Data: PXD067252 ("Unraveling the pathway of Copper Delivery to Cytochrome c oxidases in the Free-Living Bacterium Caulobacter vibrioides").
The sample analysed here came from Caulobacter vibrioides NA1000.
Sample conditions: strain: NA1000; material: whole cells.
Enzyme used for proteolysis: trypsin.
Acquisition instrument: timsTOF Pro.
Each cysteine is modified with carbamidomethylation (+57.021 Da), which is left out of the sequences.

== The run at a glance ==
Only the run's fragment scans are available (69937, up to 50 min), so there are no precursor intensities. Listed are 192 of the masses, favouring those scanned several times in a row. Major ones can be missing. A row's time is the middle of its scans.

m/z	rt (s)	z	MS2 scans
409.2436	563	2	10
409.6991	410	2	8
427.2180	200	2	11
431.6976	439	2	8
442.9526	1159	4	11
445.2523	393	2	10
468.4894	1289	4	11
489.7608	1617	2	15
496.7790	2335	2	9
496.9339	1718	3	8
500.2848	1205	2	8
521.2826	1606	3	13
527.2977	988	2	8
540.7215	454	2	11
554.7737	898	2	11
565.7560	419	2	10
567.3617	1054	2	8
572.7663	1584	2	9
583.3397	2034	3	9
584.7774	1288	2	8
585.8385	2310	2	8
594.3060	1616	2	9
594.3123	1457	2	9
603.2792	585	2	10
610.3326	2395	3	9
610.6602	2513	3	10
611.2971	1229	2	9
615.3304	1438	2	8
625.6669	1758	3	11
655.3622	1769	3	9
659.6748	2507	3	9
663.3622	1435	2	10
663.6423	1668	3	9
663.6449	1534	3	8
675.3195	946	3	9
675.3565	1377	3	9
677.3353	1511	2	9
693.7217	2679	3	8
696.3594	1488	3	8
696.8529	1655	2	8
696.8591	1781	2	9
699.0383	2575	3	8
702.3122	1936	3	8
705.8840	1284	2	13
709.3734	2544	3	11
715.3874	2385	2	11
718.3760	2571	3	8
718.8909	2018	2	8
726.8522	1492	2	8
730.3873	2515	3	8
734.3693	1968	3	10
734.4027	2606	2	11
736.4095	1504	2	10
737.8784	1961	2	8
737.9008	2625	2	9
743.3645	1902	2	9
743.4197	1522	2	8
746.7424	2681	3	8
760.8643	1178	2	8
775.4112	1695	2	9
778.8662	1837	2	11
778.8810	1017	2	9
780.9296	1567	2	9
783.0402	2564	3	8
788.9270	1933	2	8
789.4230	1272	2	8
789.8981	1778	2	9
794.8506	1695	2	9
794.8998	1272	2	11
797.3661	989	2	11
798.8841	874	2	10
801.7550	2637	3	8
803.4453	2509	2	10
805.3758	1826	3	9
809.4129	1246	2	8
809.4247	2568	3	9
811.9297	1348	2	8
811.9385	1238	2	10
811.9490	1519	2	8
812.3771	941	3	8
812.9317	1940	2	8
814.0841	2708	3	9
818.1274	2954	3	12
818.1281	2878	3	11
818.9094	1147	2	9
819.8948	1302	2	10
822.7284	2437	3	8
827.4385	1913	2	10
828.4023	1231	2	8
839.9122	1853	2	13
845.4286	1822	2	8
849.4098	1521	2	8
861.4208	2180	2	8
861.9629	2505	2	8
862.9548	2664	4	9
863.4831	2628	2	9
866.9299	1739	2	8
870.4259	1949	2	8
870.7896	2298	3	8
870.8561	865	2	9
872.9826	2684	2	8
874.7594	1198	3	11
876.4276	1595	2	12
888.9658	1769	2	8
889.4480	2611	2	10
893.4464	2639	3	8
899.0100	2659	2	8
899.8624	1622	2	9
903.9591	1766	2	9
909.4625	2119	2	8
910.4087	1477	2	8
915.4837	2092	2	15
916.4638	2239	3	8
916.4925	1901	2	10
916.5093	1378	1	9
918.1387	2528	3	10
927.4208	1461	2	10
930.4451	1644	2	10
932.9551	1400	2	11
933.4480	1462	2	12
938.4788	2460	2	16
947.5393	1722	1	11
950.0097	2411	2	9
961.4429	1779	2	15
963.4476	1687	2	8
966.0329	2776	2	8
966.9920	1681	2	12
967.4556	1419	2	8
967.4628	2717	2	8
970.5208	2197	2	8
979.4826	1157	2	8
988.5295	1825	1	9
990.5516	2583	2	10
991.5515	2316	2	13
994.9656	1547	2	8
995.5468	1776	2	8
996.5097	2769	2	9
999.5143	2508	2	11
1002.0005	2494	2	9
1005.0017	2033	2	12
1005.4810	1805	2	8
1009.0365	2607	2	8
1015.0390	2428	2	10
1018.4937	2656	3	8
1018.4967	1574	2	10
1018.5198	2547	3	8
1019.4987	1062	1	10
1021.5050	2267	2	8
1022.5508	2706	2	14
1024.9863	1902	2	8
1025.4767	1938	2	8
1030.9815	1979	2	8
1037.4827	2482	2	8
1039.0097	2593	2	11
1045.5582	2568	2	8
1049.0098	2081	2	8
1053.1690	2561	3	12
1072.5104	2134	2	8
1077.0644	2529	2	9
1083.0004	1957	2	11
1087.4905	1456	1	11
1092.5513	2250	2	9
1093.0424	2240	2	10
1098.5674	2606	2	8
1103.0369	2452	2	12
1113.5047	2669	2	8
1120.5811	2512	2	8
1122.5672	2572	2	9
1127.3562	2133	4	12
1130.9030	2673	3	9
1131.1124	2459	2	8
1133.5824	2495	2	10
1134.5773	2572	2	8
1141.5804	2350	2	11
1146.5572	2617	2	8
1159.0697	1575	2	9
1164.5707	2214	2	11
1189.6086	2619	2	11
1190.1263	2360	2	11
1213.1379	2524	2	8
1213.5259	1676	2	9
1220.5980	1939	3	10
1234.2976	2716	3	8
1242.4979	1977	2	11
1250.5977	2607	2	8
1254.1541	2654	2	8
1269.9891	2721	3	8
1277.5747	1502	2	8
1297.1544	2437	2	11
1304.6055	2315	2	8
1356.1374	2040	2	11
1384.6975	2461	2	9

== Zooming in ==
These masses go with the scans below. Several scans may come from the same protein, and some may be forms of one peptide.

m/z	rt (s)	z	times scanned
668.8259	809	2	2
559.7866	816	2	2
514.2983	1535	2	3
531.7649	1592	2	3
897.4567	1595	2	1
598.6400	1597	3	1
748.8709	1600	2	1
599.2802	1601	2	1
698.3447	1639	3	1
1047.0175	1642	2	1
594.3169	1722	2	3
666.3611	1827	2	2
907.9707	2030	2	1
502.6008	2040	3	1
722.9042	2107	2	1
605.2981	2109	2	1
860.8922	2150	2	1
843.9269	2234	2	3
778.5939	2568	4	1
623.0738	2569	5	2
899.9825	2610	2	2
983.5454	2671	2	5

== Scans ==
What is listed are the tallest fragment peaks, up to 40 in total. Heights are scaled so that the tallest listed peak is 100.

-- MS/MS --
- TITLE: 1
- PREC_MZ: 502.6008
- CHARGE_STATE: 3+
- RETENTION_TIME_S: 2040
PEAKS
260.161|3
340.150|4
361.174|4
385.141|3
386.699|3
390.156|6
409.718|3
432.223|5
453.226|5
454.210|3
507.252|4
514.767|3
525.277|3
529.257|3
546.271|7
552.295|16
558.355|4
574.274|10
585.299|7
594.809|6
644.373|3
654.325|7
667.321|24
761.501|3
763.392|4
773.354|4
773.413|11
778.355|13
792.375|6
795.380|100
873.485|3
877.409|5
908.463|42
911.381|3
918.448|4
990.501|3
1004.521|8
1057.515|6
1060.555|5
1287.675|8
Fragment annotation: 1287.675 is y11; 654.325 is y5; 594.809 is y10++; 432.223 is b4; 644.373 is b6; 260.161 is y2; 525.277 is y4
Leading candidate: FAVNVLHAEHQQL (0.90)
From: FMN reductase (CCNA_02358, A0A0H3CAG3)

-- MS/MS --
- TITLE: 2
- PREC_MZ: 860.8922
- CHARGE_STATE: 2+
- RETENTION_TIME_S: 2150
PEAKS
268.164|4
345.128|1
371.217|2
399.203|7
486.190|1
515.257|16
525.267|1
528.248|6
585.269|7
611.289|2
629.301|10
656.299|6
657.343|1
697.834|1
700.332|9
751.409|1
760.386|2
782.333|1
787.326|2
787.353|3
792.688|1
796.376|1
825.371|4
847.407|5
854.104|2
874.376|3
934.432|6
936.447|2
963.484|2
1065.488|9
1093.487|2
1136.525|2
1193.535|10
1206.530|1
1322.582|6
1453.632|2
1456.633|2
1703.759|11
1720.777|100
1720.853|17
Fragment annotation: 1720.777 is prec; 515.257 is y4; 629.301 is y5; 1193.535 is y11; 1065.488 is y9; 700.332 is y6; 585.269 is b6; 399.203 is b4; 656.299 is b7; 528.248 is b5; 934.432 is y8; 1322.582 is y12; 847.407 is y7; 268.164 is b3; 825.371 is y15++; 787.353 is b8; 874.376 is b9; 1453.632 is y13; 1136.525 is y10; 611.289 is y5-H2O; 1206.530 is b12
Leading candidate: APVMEGAMSFANPQDR (0.99)
From: Carboxymethylenebutenolidase (CCNA_02443, A0A0H3C9S8)

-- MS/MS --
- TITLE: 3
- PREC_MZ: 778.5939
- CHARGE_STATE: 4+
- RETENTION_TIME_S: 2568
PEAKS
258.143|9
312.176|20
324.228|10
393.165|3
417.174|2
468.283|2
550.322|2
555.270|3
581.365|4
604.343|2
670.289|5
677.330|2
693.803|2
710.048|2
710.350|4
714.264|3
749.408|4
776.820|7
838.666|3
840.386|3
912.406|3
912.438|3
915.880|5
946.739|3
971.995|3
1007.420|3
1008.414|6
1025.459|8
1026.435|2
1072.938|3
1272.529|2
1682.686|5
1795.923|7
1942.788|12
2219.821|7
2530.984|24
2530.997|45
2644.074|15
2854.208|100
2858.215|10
Fragment annotation: 2854.208 is y24; 2530.997 is y21; 312.176 is y2; 2644.074 is y22; 1942.788 is y16; 324.228 is int(PIL); 258.143 is b3; 1025.459 is y9; 776.820 is y13++; 1008.414 is y9-NH3; 670.289 is y6; 710.350 is int(PILPEC); 581.365 is b6; 555.270 is y5; 1072.938 is y18++; 1007.420 is y17++; 468.283 is b5; 550.322 is int(PILPE)
Leading candidate: TGVPILPECMANFECETHHAFDAGDHR (0.90)
From: FMN reductase (CCNA_02358, A0A0H3CAG3)

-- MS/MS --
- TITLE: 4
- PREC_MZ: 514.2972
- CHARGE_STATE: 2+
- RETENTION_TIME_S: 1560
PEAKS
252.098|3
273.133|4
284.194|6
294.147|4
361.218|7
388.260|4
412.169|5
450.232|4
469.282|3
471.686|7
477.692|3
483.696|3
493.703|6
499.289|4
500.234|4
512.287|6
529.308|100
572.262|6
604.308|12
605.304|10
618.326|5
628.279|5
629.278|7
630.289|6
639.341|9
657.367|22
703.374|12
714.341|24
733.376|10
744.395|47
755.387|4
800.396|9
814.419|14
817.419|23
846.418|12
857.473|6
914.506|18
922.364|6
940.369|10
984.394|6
Fragment annotation: 529.308 is y5; 744.395 is y7; 657.367 is y6; 914.506 is y9; 361.218 is y3; 284.194 is b3; 512.287 is y5-NH3; 857.473 is y8; 499.289 is b5
Leading candidate: LGLSQPAVSR (0.99)
From: LysR-family transcriptional regulator (CCNA_02227, A0A0H3CBI5)

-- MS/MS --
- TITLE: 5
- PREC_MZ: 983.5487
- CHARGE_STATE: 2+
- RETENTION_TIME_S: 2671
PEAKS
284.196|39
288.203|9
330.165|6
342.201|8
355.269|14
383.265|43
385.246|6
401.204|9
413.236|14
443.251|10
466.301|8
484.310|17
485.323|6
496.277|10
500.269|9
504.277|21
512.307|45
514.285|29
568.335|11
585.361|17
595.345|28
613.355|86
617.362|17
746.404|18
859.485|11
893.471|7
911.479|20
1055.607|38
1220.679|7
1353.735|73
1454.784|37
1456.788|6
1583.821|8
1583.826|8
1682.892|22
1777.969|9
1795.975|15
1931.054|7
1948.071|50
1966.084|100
Fragment annotation: 1966.084 is prec; 613.355 is b6; 1353.735 is y12; 512.307 is b5; 383.265 is b4; 284.196 is b3; 1055.607 is y9; 1454.784 is y13; 595.345 is b6-H2O; 1682.892 is y15; 504.277 is y4; 911.479 is b9; 746.404 is y6; 484.310 is a5; 585.361 is a6; 617.362 is y5; 1795.975 is y16; 355.269 is a4; 859.485 is y7; 443.251 is int(LVET); 1777.969 is y16-H2O; 288.203 is y2; 1583.826 is y14; 342.201 is int(LVE); 1220.679 is b12; 893.471 is b9-H2O; 330.165 is int(VET)
Leading candidate: AVLVETPSNPVLEITDIR (0.99)
From: O-succinylhomoserine sulfhydrylase (metZ, A0A0H3C9I9)

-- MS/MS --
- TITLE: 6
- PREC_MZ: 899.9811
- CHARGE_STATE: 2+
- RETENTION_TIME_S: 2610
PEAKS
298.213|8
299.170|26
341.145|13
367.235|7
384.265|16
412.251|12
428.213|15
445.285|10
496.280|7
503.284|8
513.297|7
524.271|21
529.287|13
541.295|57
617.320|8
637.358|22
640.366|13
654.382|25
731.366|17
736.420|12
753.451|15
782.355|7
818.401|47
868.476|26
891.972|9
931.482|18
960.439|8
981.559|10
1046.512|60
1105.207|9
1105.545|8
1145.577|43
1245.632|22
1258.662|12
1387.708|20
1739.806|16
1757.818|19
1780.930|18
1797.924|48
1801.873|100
Fragment annotation: 1046.512 is y10; 541.295 is b5; 818.401 is y8; 1145.577 is y11; 868.476 is b8; 299.170 is b3; 654.382 is b6; 637.358 is b6-NH3; 524.271 is b5-NH3; 1387.708 is y13; 931.482 is y9; 731.366 is y7; 753.451 is b7; 428.213 is int(NALE); 736.420 is b7-NH3; 412.251 is b4; 1258.662 is y12; 981.559 is b9; 503.284 is y5; 617.320 is y6
Leading candidate: LNALEIVDISNNLGDAK (0.99)
From: O-succinylhomoserine sulfhydrylase (metZ, A0A0H3C9I9)

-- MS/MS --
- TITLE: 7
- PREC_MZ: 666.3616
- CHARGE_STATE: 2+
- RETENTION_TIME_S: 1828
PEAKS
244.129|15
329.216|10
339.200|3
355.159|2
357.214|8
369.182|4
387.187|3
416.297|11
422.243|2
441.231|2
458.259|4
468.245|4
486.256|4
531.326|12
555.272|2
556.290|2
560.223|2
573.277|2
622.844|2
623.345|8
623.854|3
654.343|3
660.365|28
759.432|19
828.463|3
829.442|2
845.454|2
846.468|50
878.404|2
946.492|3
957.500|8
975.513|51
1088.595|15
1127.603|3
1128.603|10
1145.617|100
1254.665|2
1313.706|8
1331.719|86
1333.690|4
Fragment annotation: 1145.617 is y10; 1331.719 is prec; 975.513 is y8; 846.468 is y7; 660.365 is y5; 759.432 is y6; 244.129 is b3; 1088.595 is y9; 531.326 is y4; 416.297 is y3; 1128.603 is y10-NH3; 329.216 is a4; 957.500 is y8-H2O; 357.214 is b4; 486.256 is b5; 468.245 is b5-H2O; 458.259 is a5; 1127.603 is y10-H2O; 339.200 is b4-H2O; 387.187 is int(GLES); 654.343 is b7-H2O; 828.463 is y7-H2O; 829.442 is y7-NH3; 555.272 is b6-H2O; 622.844 is y11++
Leading candidate: SVGLESVEDLKR (0.99)
From: O-succinylhomoserine sulfhydrylase (metZ, A0A0H3C9I9)

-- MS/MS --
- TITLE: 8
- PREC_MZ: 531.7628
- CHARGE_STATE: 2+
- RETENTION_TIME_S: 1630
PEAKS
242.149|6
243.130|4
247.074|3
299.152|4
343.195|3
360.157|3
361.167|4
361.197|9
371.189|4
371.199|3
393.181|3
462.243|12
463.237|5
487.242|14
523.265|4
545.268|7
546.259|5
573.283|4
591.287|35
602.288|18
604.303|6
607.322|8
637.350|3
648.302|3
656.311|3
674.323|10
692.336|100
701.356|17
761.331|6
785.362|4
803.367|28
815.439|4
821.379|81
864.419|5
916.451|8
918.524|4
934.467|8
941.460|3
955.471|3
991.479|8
Fragment annotation: 692.336 is y5; 821.379 is y6; 591.287 is y4; 803.367 is y6-H2O; 487.242 is y8-H2O++; 462.243 is y3; 674.323 is y5-H2O; 361.197 is y2; 991.479 is y8; 916.451 is y7-H2O; 934.467 is y7; 242.149 is b3; 371.189 is b4; 573.283 is y4-H2O; 343.195 is a4
Leading candidate: AGLETETWR (0.99)
From: FMN reductase (CCNA_02358, A0A0H3CAG3)

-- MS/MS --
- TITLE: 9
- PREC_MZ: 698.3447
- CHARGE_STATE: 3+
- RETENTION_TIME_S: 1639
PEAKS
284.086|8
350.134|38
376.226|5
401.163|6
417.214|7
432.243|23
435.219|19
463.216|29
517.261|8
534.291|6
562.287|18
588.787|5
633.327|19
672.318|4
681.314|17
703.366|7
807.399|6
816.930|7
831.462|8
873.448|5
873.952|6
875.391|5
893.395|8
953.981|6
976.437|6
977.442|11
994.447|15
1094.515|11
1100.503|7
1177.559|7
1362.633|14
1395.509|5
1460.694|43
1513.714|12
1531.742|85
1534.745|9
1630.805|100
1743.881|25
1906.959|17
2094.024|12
Fragment annotation: 1630.805 is y15; 1531.742 is y14; 1460.694 is y13; 350.134 is b3; 463.216 is b4; 1743.881 is y16; 432.243 is y4; 633.327 is b6; 562.287 is b5; 1906.959 is y17; 681.314 is y12++; 1513.714 is y14-H2O; 831.462 is y7; 703.366 is y6; 807.399 is y15-NH3++; 953.981 is y17++; 534.291 is a5; 401.163 is int(DPTS); 672.318 is y12-H2O++
Leading candidate: ADYLVAVADNDDKRDPTSK (0.99)
From: Carboxymethylenebutenolidase (CCNA_02443, A0A0H3C9S8)

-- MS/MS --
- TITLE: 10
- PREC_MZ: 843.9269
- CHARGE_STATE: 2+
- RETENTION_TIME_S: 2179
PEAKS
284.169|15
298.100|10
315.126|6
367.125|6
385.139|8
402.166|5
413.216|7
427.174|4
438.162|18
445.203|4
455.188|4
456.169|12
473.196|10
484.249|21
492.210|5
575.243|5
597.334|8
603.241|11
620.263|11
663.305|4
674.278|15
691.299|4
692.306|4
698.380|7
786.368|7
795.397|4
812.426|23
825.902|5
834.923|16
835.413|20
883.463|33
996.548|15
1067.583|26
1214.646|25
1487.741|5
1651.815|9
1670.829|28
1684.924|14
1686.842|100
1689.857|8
Fragment annotation: 1686.842 is prec; 883.463 is y8; 1067.583 is y10; 1214.646 is y11; 812.426 is y7; 484.249 is y4; 835.413 is prec-NH3++; 834.923 is prec-H2O++; 996.548 is y9; 284.169 is y2; 674.278 is b7-NH3; 456.169 is b5-NH3; 603.241 is b6-NH3; 620.263 is b6; 298.100 is b3-NH3; 473.196 is b5; 597.334 is y5; 385.139 is b4-NH3; 786.368 is b8-H2O; 698.380 is y6; 413.216 is y3; 315.126 is b3; 1487.741 is y14; 402.166 is b4; 795.397 is y7-NH3; 691.299 is b7; 445.203 is a5; 455.188 is b5-H2O; 663.305 is a7
Leading candidate: QADSAFALANTIAEHK (0.99)
From: O-succinylhomoserine sulfhydrylase (metZ, A0A0H3C9I9)

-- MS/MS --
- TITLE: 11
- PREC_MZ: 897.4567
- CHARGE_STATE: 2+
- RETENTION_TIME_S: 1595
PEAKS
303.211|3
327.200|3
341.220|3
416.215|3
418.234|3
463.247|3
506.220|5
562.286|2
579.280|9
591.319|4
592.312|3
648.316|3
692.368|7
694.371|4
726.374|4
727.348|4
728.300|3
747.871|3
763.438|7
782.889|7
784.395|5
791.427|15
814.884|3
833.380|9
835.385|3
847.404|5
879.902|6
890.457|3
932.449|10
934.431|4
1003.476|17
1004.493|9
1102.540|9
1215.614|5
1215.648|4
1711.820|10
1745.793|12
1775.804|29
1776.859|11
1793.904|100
Fragment annotation: 1793.904 is prec; 1003.476 is y9; 791.427 is b7; 932.449 is y8; 579.280 is b5; 833.380 is y7; 1102.540 is y10; 692.368 is b6; 763.438 is a7; 782.889 is y14++; 1215.648 is y11; 416.215 is b4; 303.211 is y2; 341.220 is int(VAVA); 418.234 is y3
Leading candidate: TKADYLVAVADNDDKR (0.99)
From: Carboxymethylenebutenolidase (CCNA_02443, A0A0H3C9S8)

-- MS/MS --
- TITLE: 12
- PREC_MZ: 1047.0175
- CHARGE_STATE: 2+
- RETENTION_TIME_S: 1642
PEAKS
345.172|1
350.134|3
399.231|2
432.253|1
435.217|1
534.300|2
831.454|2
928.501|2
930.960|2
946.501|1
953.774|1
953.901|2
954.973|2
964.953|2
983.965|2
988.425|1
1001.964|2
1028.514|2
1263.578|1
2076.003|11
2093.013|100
The same neutral mass as scan 9, in a different charge state and at about the same time. Shared peaks include scan 9's b3, y4 and y7.
Fragment annotation: 2093.013 is prec; 350.134 is b3; 964.953 is b18-H2O++; 928.501 is y8-H2O; 831.454 is y7; 946.501 is y8; 432.253 is y4
Leading candidate: ADYLVAVADNDDKRDPTSK (0.60)
From: Carboxymethylenebutenolidase (CCNA_02443, A0A0H3C9S8), if the peptide is right

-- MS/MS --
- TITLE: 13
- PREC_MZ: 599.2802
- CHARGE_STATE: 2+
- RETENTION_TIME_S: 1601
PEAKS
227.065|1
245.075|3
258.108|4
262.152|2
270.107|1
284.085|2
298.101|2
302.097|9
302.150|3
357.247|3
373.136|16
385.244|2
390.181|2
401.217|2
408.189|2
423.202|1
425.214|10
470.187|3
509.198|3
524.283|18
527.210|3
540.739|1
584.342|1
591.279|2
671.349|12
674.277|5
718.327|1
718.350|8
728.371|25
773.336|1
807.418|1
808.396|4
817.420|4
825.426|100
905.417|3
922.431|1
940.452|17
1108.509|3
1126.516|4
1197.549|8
Fragment annotation: 825.426 is y7; 728.371 is y6; 524.283 is y4; 940.452 is y8; 373.136 is b4; 671.349 is y5; 425.214 is y3; 302.097 is int(GED); 1197.549 is prec; 674.277 is b7; 808.396 is y7-NH3; 1126.516 is y10; 258.108 is b3; 302.150 is int(PGF); 527.210 is b6; 1108.509 is y10-H2O; 509.198 is b6-H2O; 245.075 is int(ED); 470.187 is b5; 262.152 is y2; 401.217 is int(PGFV); 408.189 is y3-NH3; 807.418 is y7-H2O; 270.107 is int(DPG); 227.065 is int(ED-H2O)
Leading candidate: AGEDPGFVYSR (0.99)
From: O-succinylhomoserine sulfhydrylase (metZ, A0A0H3C9I9)

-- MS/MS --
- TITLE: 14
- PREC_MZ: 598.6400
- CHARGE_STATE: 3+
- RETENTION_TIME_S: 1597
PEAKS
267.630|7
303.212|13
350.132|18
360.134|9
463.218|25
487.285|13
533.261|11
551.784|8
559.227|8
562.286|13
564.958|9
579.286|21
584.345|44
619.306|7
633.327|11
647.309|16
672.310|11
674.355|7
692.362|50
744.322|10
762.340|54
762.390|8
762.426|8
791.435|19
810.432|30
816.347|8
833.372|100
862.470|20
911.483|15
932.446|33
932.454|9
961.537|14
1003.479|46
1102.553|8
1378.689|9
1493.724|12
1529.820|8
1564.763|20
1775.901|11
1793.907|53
Same neutral mass as scan 11, at another charge and at about the same time. Recurring here: scan 11's b5, b6, b7, y2, y7, y8, y9 and y10.
Fragment annotation: 833.372 is y7; 762.340 is y6; 1793.907 is prec; 692.362 is b6; 1003.479 is y9; 932.446 is y8; 463.218 is int(ADYL); 579.286 is b5; 1564.763 is y14; 862.470 is b8; 791.435 is b7; 350.132 is int(ADY); 647.309 is y5; 961.537 is b9; 303.212 is y2; 1493.724 is y13; 533.261 is y4; 744.322 is y6-H2O; 1378.689 is y12; 564.958 is y15+++; 1102.553 is y10; 816.347 is y7-NH3; 551.784 is y10++; 674.355 is b6-H2O
Leading candidate: TKADYLVAVADNDDKR (0.99)
From: Carboxymethylenebutenolidase (CCNA_02443, A0A0H3C9S8)

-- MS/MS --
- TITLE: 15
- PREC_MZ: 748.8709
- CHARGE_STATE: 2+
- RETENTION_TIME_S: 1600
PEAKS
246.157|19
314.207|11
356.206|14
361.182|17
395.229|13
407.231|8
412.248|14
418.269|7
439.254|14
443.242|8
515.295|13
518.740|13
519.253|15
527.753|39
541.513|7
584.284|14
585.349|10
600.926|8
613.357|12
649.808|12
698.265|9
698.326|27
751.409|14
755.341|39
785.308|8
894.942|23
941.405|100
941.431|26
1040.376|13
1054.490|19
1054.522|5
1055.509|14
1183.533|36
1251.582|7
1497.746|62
Fragment annotation: 941.405 is y9; 755.341 is y7; 527.753 is y10++; 1183.533 is y11; 698.326 is y6; 1054.490 is y10; 246.157 is y2; 361.182 is y3; 518.740 is y10-H2O++; 613.357 is b6; 314.207 is b3; 1251.582 is b12
Leading candidate: VTIELGEGAEHDAR (0.99)
From: FMN reductase (CCNA_02358, A0A0H3CAG3)

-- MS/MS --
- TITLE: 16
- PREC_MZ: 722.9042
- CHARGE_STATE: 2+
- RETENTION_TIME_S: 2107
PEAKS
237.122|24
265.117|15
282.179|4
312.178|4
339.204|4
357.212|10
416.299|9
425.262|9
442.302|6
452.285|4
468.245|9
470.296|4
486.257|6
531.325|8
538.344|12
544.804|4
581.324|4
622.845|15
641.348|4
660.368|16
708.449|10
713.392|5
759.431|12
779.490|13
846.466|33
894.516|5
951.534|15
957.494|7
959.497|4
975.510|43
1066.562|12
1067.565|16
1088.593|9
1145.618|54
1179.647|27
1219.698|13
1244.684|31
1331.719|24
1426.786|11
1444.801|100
Against scan 7, the neutral mass is about 113.09 Da heavier. The peaks in common include scan 7's y4, y5, y6, y7, y8, y9, y10 and y11++. Shifted by that mass: scan 7's b3 to 357.212 (b4 here), b4 to 470.296 (b5 here).
Fragment annotation: 1444.801 is prec; 1145.618 is y10; 975.510 is y8; 846.466 is y7; 1244.684 is y11; 1331.719 is y12; 660.368 is y5; 622.845 is y11++; 759.431 is y6; 357.212 is b4; 1088.593 is y9; 416.299 is y3; 531.325 is y4; 957.494 is y8-H2O; 442.302 is a5; 486.257 is int(EDLK); 470.296 is b5; 452.285 is b5-H2O; 581.324 is b6-H2O; 544.804 is y9++; 282.179 is b3-H2O; 339.204 is b4-H2O
Leading candidate: LSVGLESVEDLKR (0.99)
From: O-succinylhomoserine sulfhydrylase (metZ, A0A0H3C9I9)

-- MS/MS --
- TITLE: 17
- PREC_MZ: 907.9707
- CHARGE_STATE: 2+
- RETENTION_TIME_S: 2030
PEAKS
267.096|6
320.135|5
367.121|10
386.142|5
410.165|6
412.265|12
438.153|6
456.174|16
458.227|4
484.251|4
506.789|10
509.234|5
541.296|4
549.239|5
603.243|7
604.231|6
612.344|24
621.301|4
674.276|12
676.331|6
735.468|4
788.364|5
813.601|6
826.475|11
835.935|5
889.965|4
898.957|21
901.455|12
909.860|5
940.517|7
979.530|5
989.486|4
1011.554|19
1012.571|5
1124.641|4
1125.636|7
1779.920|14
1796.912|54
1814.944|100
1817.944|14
Relative to scan 10, this peptide measures about 128.09 Da heavier. Shifted by that mass: scan 10's y2 to 412.265 (y3 here), y4 to 612.344 (y5 here), y6 to 826.475 (y7 here), y7 to 940.517 (y8 here), y8 to 1011.554 (y9 here).
Fragment annotation: 1814.944 is prec; 612.344 is y5; 898.957 is prec-H2O++; 1011.554 is y9; 456.174 is b5-NH3; 412.265 is y3; 674.276 is b7-NH3; 826.475 is y7; 603.243 is b6-NH3; 940.517 is y8; 1124.641 is y10
Leading candidate: QADSAFALANTIAEHKK (0.90)
From: O-succinylhomoserine sulfhydrylase (metZ, A0A0H3C9I9)

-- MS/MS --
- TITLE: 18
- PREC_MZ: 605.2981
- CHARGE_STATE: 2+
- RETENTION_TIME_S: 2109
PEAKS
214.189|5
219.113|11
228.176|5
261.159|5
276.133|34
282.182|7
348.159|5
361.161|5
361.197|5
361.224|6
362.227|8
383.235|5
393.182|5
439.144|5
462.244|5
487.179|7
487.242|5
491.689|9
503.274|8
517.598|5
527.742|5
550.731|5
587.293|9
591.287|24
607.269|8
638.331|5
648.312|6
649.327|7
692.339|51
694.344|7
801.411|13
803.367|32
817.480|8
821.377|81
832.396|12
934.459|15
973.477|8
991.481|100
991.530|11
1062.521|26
Relative to scan 8, the neutral mass is about 147.07 Da heavier. Recurring here: that scan's y2, y3, y4, y5, y6, y7 and y8.
Fragment annotation: 991.481 is y8; 821.377 is y6; 692.339 is y5; 276.133 is b3; 803.367 is y6-H2O; 1062.521 is y9; 591.287 is y4; 934.459 is y7; 219.113 is b2; 973.477 is y8-H2O; 487.242 is y8-H2O++; 462.244 is y3; 361.197 is y2
Leading candidate: FAGLETETWR (0.99)
From: FMN reductase (CCNA_02358, A0A0H3CAG3)

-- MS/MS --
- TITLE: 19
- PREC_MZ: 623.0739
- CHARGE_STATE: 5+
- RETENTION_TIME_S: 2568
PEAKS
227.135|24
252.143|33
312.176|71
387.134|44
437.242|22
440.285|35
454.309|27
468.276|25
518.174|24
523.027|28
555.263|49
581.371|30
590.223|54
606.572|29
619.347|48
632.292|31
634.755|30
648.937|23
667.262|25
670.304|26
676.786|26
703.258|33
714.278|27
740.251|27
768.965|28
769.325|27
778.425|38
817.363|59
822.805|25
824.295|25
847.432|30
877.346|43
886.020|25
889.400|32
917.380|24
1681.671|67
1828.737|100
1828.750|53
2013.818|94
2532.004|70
The same neutral mass as scan 3, in a different charge state and at about the same time. Shared peaks include that scan's b5, b6, y2 and y5.
Fragment annotation: 2013.818 is y17; 312.176 is y2; 1681.671 is y14; 817.363 is y7; 1828.750 is y15; 555.263 is y5; 387.134 is int(PEC); 440.285 is a5; 632.292 is y11++; 581.371 is b6; 768.965 is y19+++; 468.276 is b5; 518.174 is int(PECM)
Leading candidate: TGVPILPECMANFECETHHAFDAGDHR (0.90)
From: FMN reductase (CCNA_02358, A0A0H3CAG3)

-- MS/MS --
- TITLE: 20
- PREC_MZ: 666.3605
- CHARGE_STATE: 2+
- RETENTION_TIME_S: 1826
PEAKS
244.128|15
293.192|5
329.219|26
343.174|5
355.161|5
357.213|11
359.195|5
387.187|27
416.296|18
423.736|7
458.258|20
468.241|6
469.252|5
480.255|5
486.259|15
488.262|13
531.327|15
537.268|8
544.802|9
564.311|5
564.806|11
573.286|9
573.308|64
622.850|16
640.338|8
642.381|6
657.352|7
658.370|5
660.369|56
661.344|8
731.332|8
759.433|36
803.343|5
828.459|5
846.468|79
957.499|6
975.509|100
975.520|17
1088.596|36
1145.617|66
The same precursor as scan 7 and at about the same time. The peaks in common include that scan's y4, y5, y6, y7, y8, y9, y10 and y11++.
Fragment annotation: 975.509 is y8; 846.468 is y7; 1145.617 is y10; 573.308 is y10++; 660.369 is y5; 1088.596 is y9; 759.433 is y6; 387.187 is int(GLES); 329.219 is a4; 458.258 is a5; 416.296 is y3; 622.850 is y11++; 531.327 is y4; 244.128 is b3; 486.259 is b5; 488.262 is y8++; 357.213 is b4; 564.806 is y10-NH3++; 573.286 is b6; 544.802 is y9++; 423.736 is y7++; 657.352 is prec-H2O++; 468.241 is b5-H2O; 957.499 is y8-H2O; 828.459 is y7-H2O; 564.311 is y10-H2O++
Leading candidate: SVGLESVEDLKR (0.99)
From: O-succinylhomoserine sulfhydrylase (metZ, A0A0H3C9I9)

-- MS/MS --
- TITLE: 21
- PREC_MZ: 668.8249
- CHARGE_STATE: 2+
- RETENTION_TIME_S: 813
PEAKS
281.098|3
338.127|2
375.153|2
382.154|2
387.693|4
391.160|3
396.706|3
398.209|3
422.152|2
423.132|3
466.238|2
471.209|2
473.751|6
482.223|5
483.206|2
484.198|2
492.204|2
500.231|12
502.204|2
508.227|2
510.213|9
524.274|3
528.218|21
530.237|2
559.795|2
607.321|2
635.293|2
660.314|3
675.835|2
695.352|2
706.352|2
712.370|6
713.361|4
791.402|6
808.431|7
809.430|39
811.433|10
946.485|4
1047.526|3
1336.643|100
Fragment annotation: 1336.643 is prec; 809.430 is y7; 528.218 is b5; 500.231 is a5; 510.213 is b5-H2O; 791.402 is y7-H2O; 712.370 is y6; 473.751 is y8++; 946.485 is y8; 391.160 is b4; 660.314 is prec-NH3++; 1047.526 is y9; 524.274 is y9++; 396.706 is y7-NH3++; 559.795 is y10++; 695.352 is y6-NH3
Leading candidate: SMATHPPTTTHR (0.90)
From: O-succinylhomoserine sulfhydrylase (metZ, A0A0H3C9I9)

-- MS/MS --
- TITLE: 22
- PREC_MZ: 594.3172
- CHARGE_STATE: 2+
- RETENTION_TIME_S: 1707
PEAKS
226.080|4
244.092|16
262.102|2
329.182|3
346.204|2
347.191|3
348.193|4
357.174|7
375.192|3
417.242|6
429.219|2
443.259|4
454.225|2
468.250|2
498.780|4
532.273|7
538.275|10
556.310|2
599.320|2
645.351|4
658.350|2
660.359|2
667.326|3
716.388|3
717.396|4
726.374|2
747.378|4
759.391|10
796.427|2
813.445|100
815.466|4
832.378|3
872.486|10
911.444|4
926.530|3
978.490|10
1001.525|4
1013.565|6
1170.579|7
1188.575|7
Fragment annotation: 813.445 is y8; 244.092 is b3-H2O; 532.273 is y5; 357.174 is b4-H2O; 1013.565 is y10; 417.242 is y4; 645.351 is y6; 498.780 is y10-NH3++; 347.191 is a4; 329.182 is y3-NH3; 375.192 is b4; 716.388 is y7; 926.530 is y9; 262.102 is b3; 346.204 is y3; 454.225 is b5-H2O; 796.427 is y8-NH3
Leading candidate: SSSLPALDAAQK (0.99)
From: FMN reductase (CCNA_02358, A0A0H3CAG3)

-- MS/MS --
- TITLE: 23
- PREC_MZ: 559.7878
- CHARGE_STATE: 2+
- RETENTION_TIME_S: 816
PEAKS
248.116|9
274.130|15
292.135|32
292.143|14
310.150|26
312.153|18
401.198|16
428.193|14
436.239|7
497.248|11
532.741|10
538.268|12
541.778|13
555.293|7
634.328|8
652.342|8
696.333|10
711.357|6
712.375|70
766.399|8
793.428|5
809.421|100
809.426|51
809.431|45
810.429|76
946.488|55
Relative to scan 21, this peptide measures about 218.07 Da lighter. The peaks in common include that scan's y6, y7 and y8. Shifted by that mass: scan 21's b5 to 310.150 (b3 here).
Fragment annotation: 712.375 is y6; 946.488 is y8; 809.426 is y7; 310.150 is b3; 292.143 is b3-H2O; 497.248 is y4-NH3
Leading candidate: ATHPPTTTHR (0.85)
From: O-succinylhomoserine sulfhydrylase (metZ, A0A0H3C9I9)

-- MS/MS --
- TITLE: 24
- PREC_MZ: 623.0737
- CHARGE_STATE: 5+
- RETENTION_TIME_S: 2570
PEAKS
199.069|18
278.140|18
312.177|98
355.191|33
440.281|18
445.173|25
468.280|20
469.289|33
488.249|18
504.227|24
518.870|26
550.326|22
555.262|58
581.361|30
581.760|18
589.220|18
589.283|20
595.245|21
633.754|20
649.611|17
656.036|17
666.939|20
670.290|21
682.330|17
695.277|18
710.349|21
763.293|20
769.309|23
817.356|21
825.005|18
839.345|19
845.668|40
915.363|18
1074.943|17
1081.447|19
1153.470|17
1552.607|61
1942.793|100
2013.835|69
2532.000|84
The same precursor as scan 19 and at about the same time. Recurring here: scan 19's b5, b6, y2, y5, y7 and y17.
Fragment annotation: 1942.793 is y16; 312.177 is y2; 2013.835 is y17; 1552.607 is y13; 555.262 is y5; 355.191 is b4; 581.361 is b6; 504.227 is y9-H2O++; 550.326 is int(PILPE); 670.290 is y6; 817.356 is y7; 710.349 is int(PILPEC); 468.280 is b5; 581.760 is y10++; 278.140 is y5++
Leading candidate: TGVPILPECMANFECETHHAFDAGDHR (0.90)
From: FMN reductase (CCNA_02358, A0A0H3CAG3)

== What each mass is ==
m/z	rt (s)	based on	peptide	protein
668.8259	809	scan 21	SMATHPPTTTHR	metZ
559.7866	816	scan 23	ATHPPTTTHR	metZ
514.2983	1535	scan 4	LGLSQPAVSR	LysR-family transcriptional regulator (A0A0H3CBI5)
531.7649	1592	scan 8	AGLETETWR	FMN reductase (A0A0H3CAG3)
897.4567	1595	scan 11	TKADYLVAVADNDDKR	Carboxymethylenebutenolidase (A0A0H3C9S8)
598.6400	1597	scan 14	TKADYLVAVADNDDKR	Carboxymethylenebutenolidase (A0A0H3C9S8)
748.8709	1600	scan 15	VTIELGEGAEHDAR	FMN reductase (A0A0H3CAG3)
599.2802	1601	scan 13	AGEDPGFVYSR	metZ
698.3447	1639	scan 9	ADYLVAVADNDDKRDPTSK	Carboxymethylenebutenolidase (A0A0H3C9S8)
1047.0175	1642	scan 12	ADYLVAVADNDDKRDPTSK (uncertain)	Carboxymethylenebutenolidase (A0A0H3C9S8), if the peptide is right
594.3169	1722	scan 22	SSSLPALDAAQK	FMN reductase (A0A0H3CAG3)
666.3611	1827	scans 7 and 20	SVGLESVEDLKR	metZ
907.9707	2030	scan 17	QADSAFALANTIAEHKK	metZ
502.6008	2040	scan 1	FAVNVLHAEHQQL	FMN reductase (A0A0H3CAG3)
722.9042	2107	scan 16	LSVGLESVEDLKR	metZ
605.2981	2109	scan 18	FAGLETETWR	FMN reductase (A0A0H3CAG3)
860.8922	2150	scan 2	APVMEGAMSFANPQDR	Carboxymethylenebutenolidase (A0A0H3C9S8)
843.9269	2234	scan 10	QADSAFALANTIAEHK	metZ
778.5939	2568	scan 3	TGVPILPECMANFECETHHAFDAGDHR	FMN reductase (A0A0H3CAG3)
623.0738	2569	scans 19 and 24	TGVPILPECMANFECETHHAFDAGDHR	FMN reductase (A0A0H3CAG3)
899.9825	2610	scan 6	LNALEIVDISNNLGDAK	metZ
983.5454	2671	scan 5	AVLVETPSNPVLEITDIR	metZ

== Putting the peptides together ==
- Scans 1, 3, 8, 15, 18, 19, 22 and 24: 6 peptides of FMN reductase (CCNA_02358, A0A0H3CAG3). These scans cover residues 5-18, 69-93 and 105-141 of its 174 residues.
- Scans 2, 9, 11 and 14: 3 peptides of Carboxymethylenebutenolidase (CCNA_02443, A0A0H3C9S8). These scans cover residues 110-125 and 212-232 of its 286 residues. Scan 12 may belong here too.
- Scans 5, 6, 7, 10, 13, 16, 17, 20, 21 and 23: 9 peptides of O-succinylhomoserine sulfhydrylase (metZ, A0A0H3C9I9). These scans cover residues 50-60, 152-169, 267-283, 326-354 and 373-385 of its 394 residues.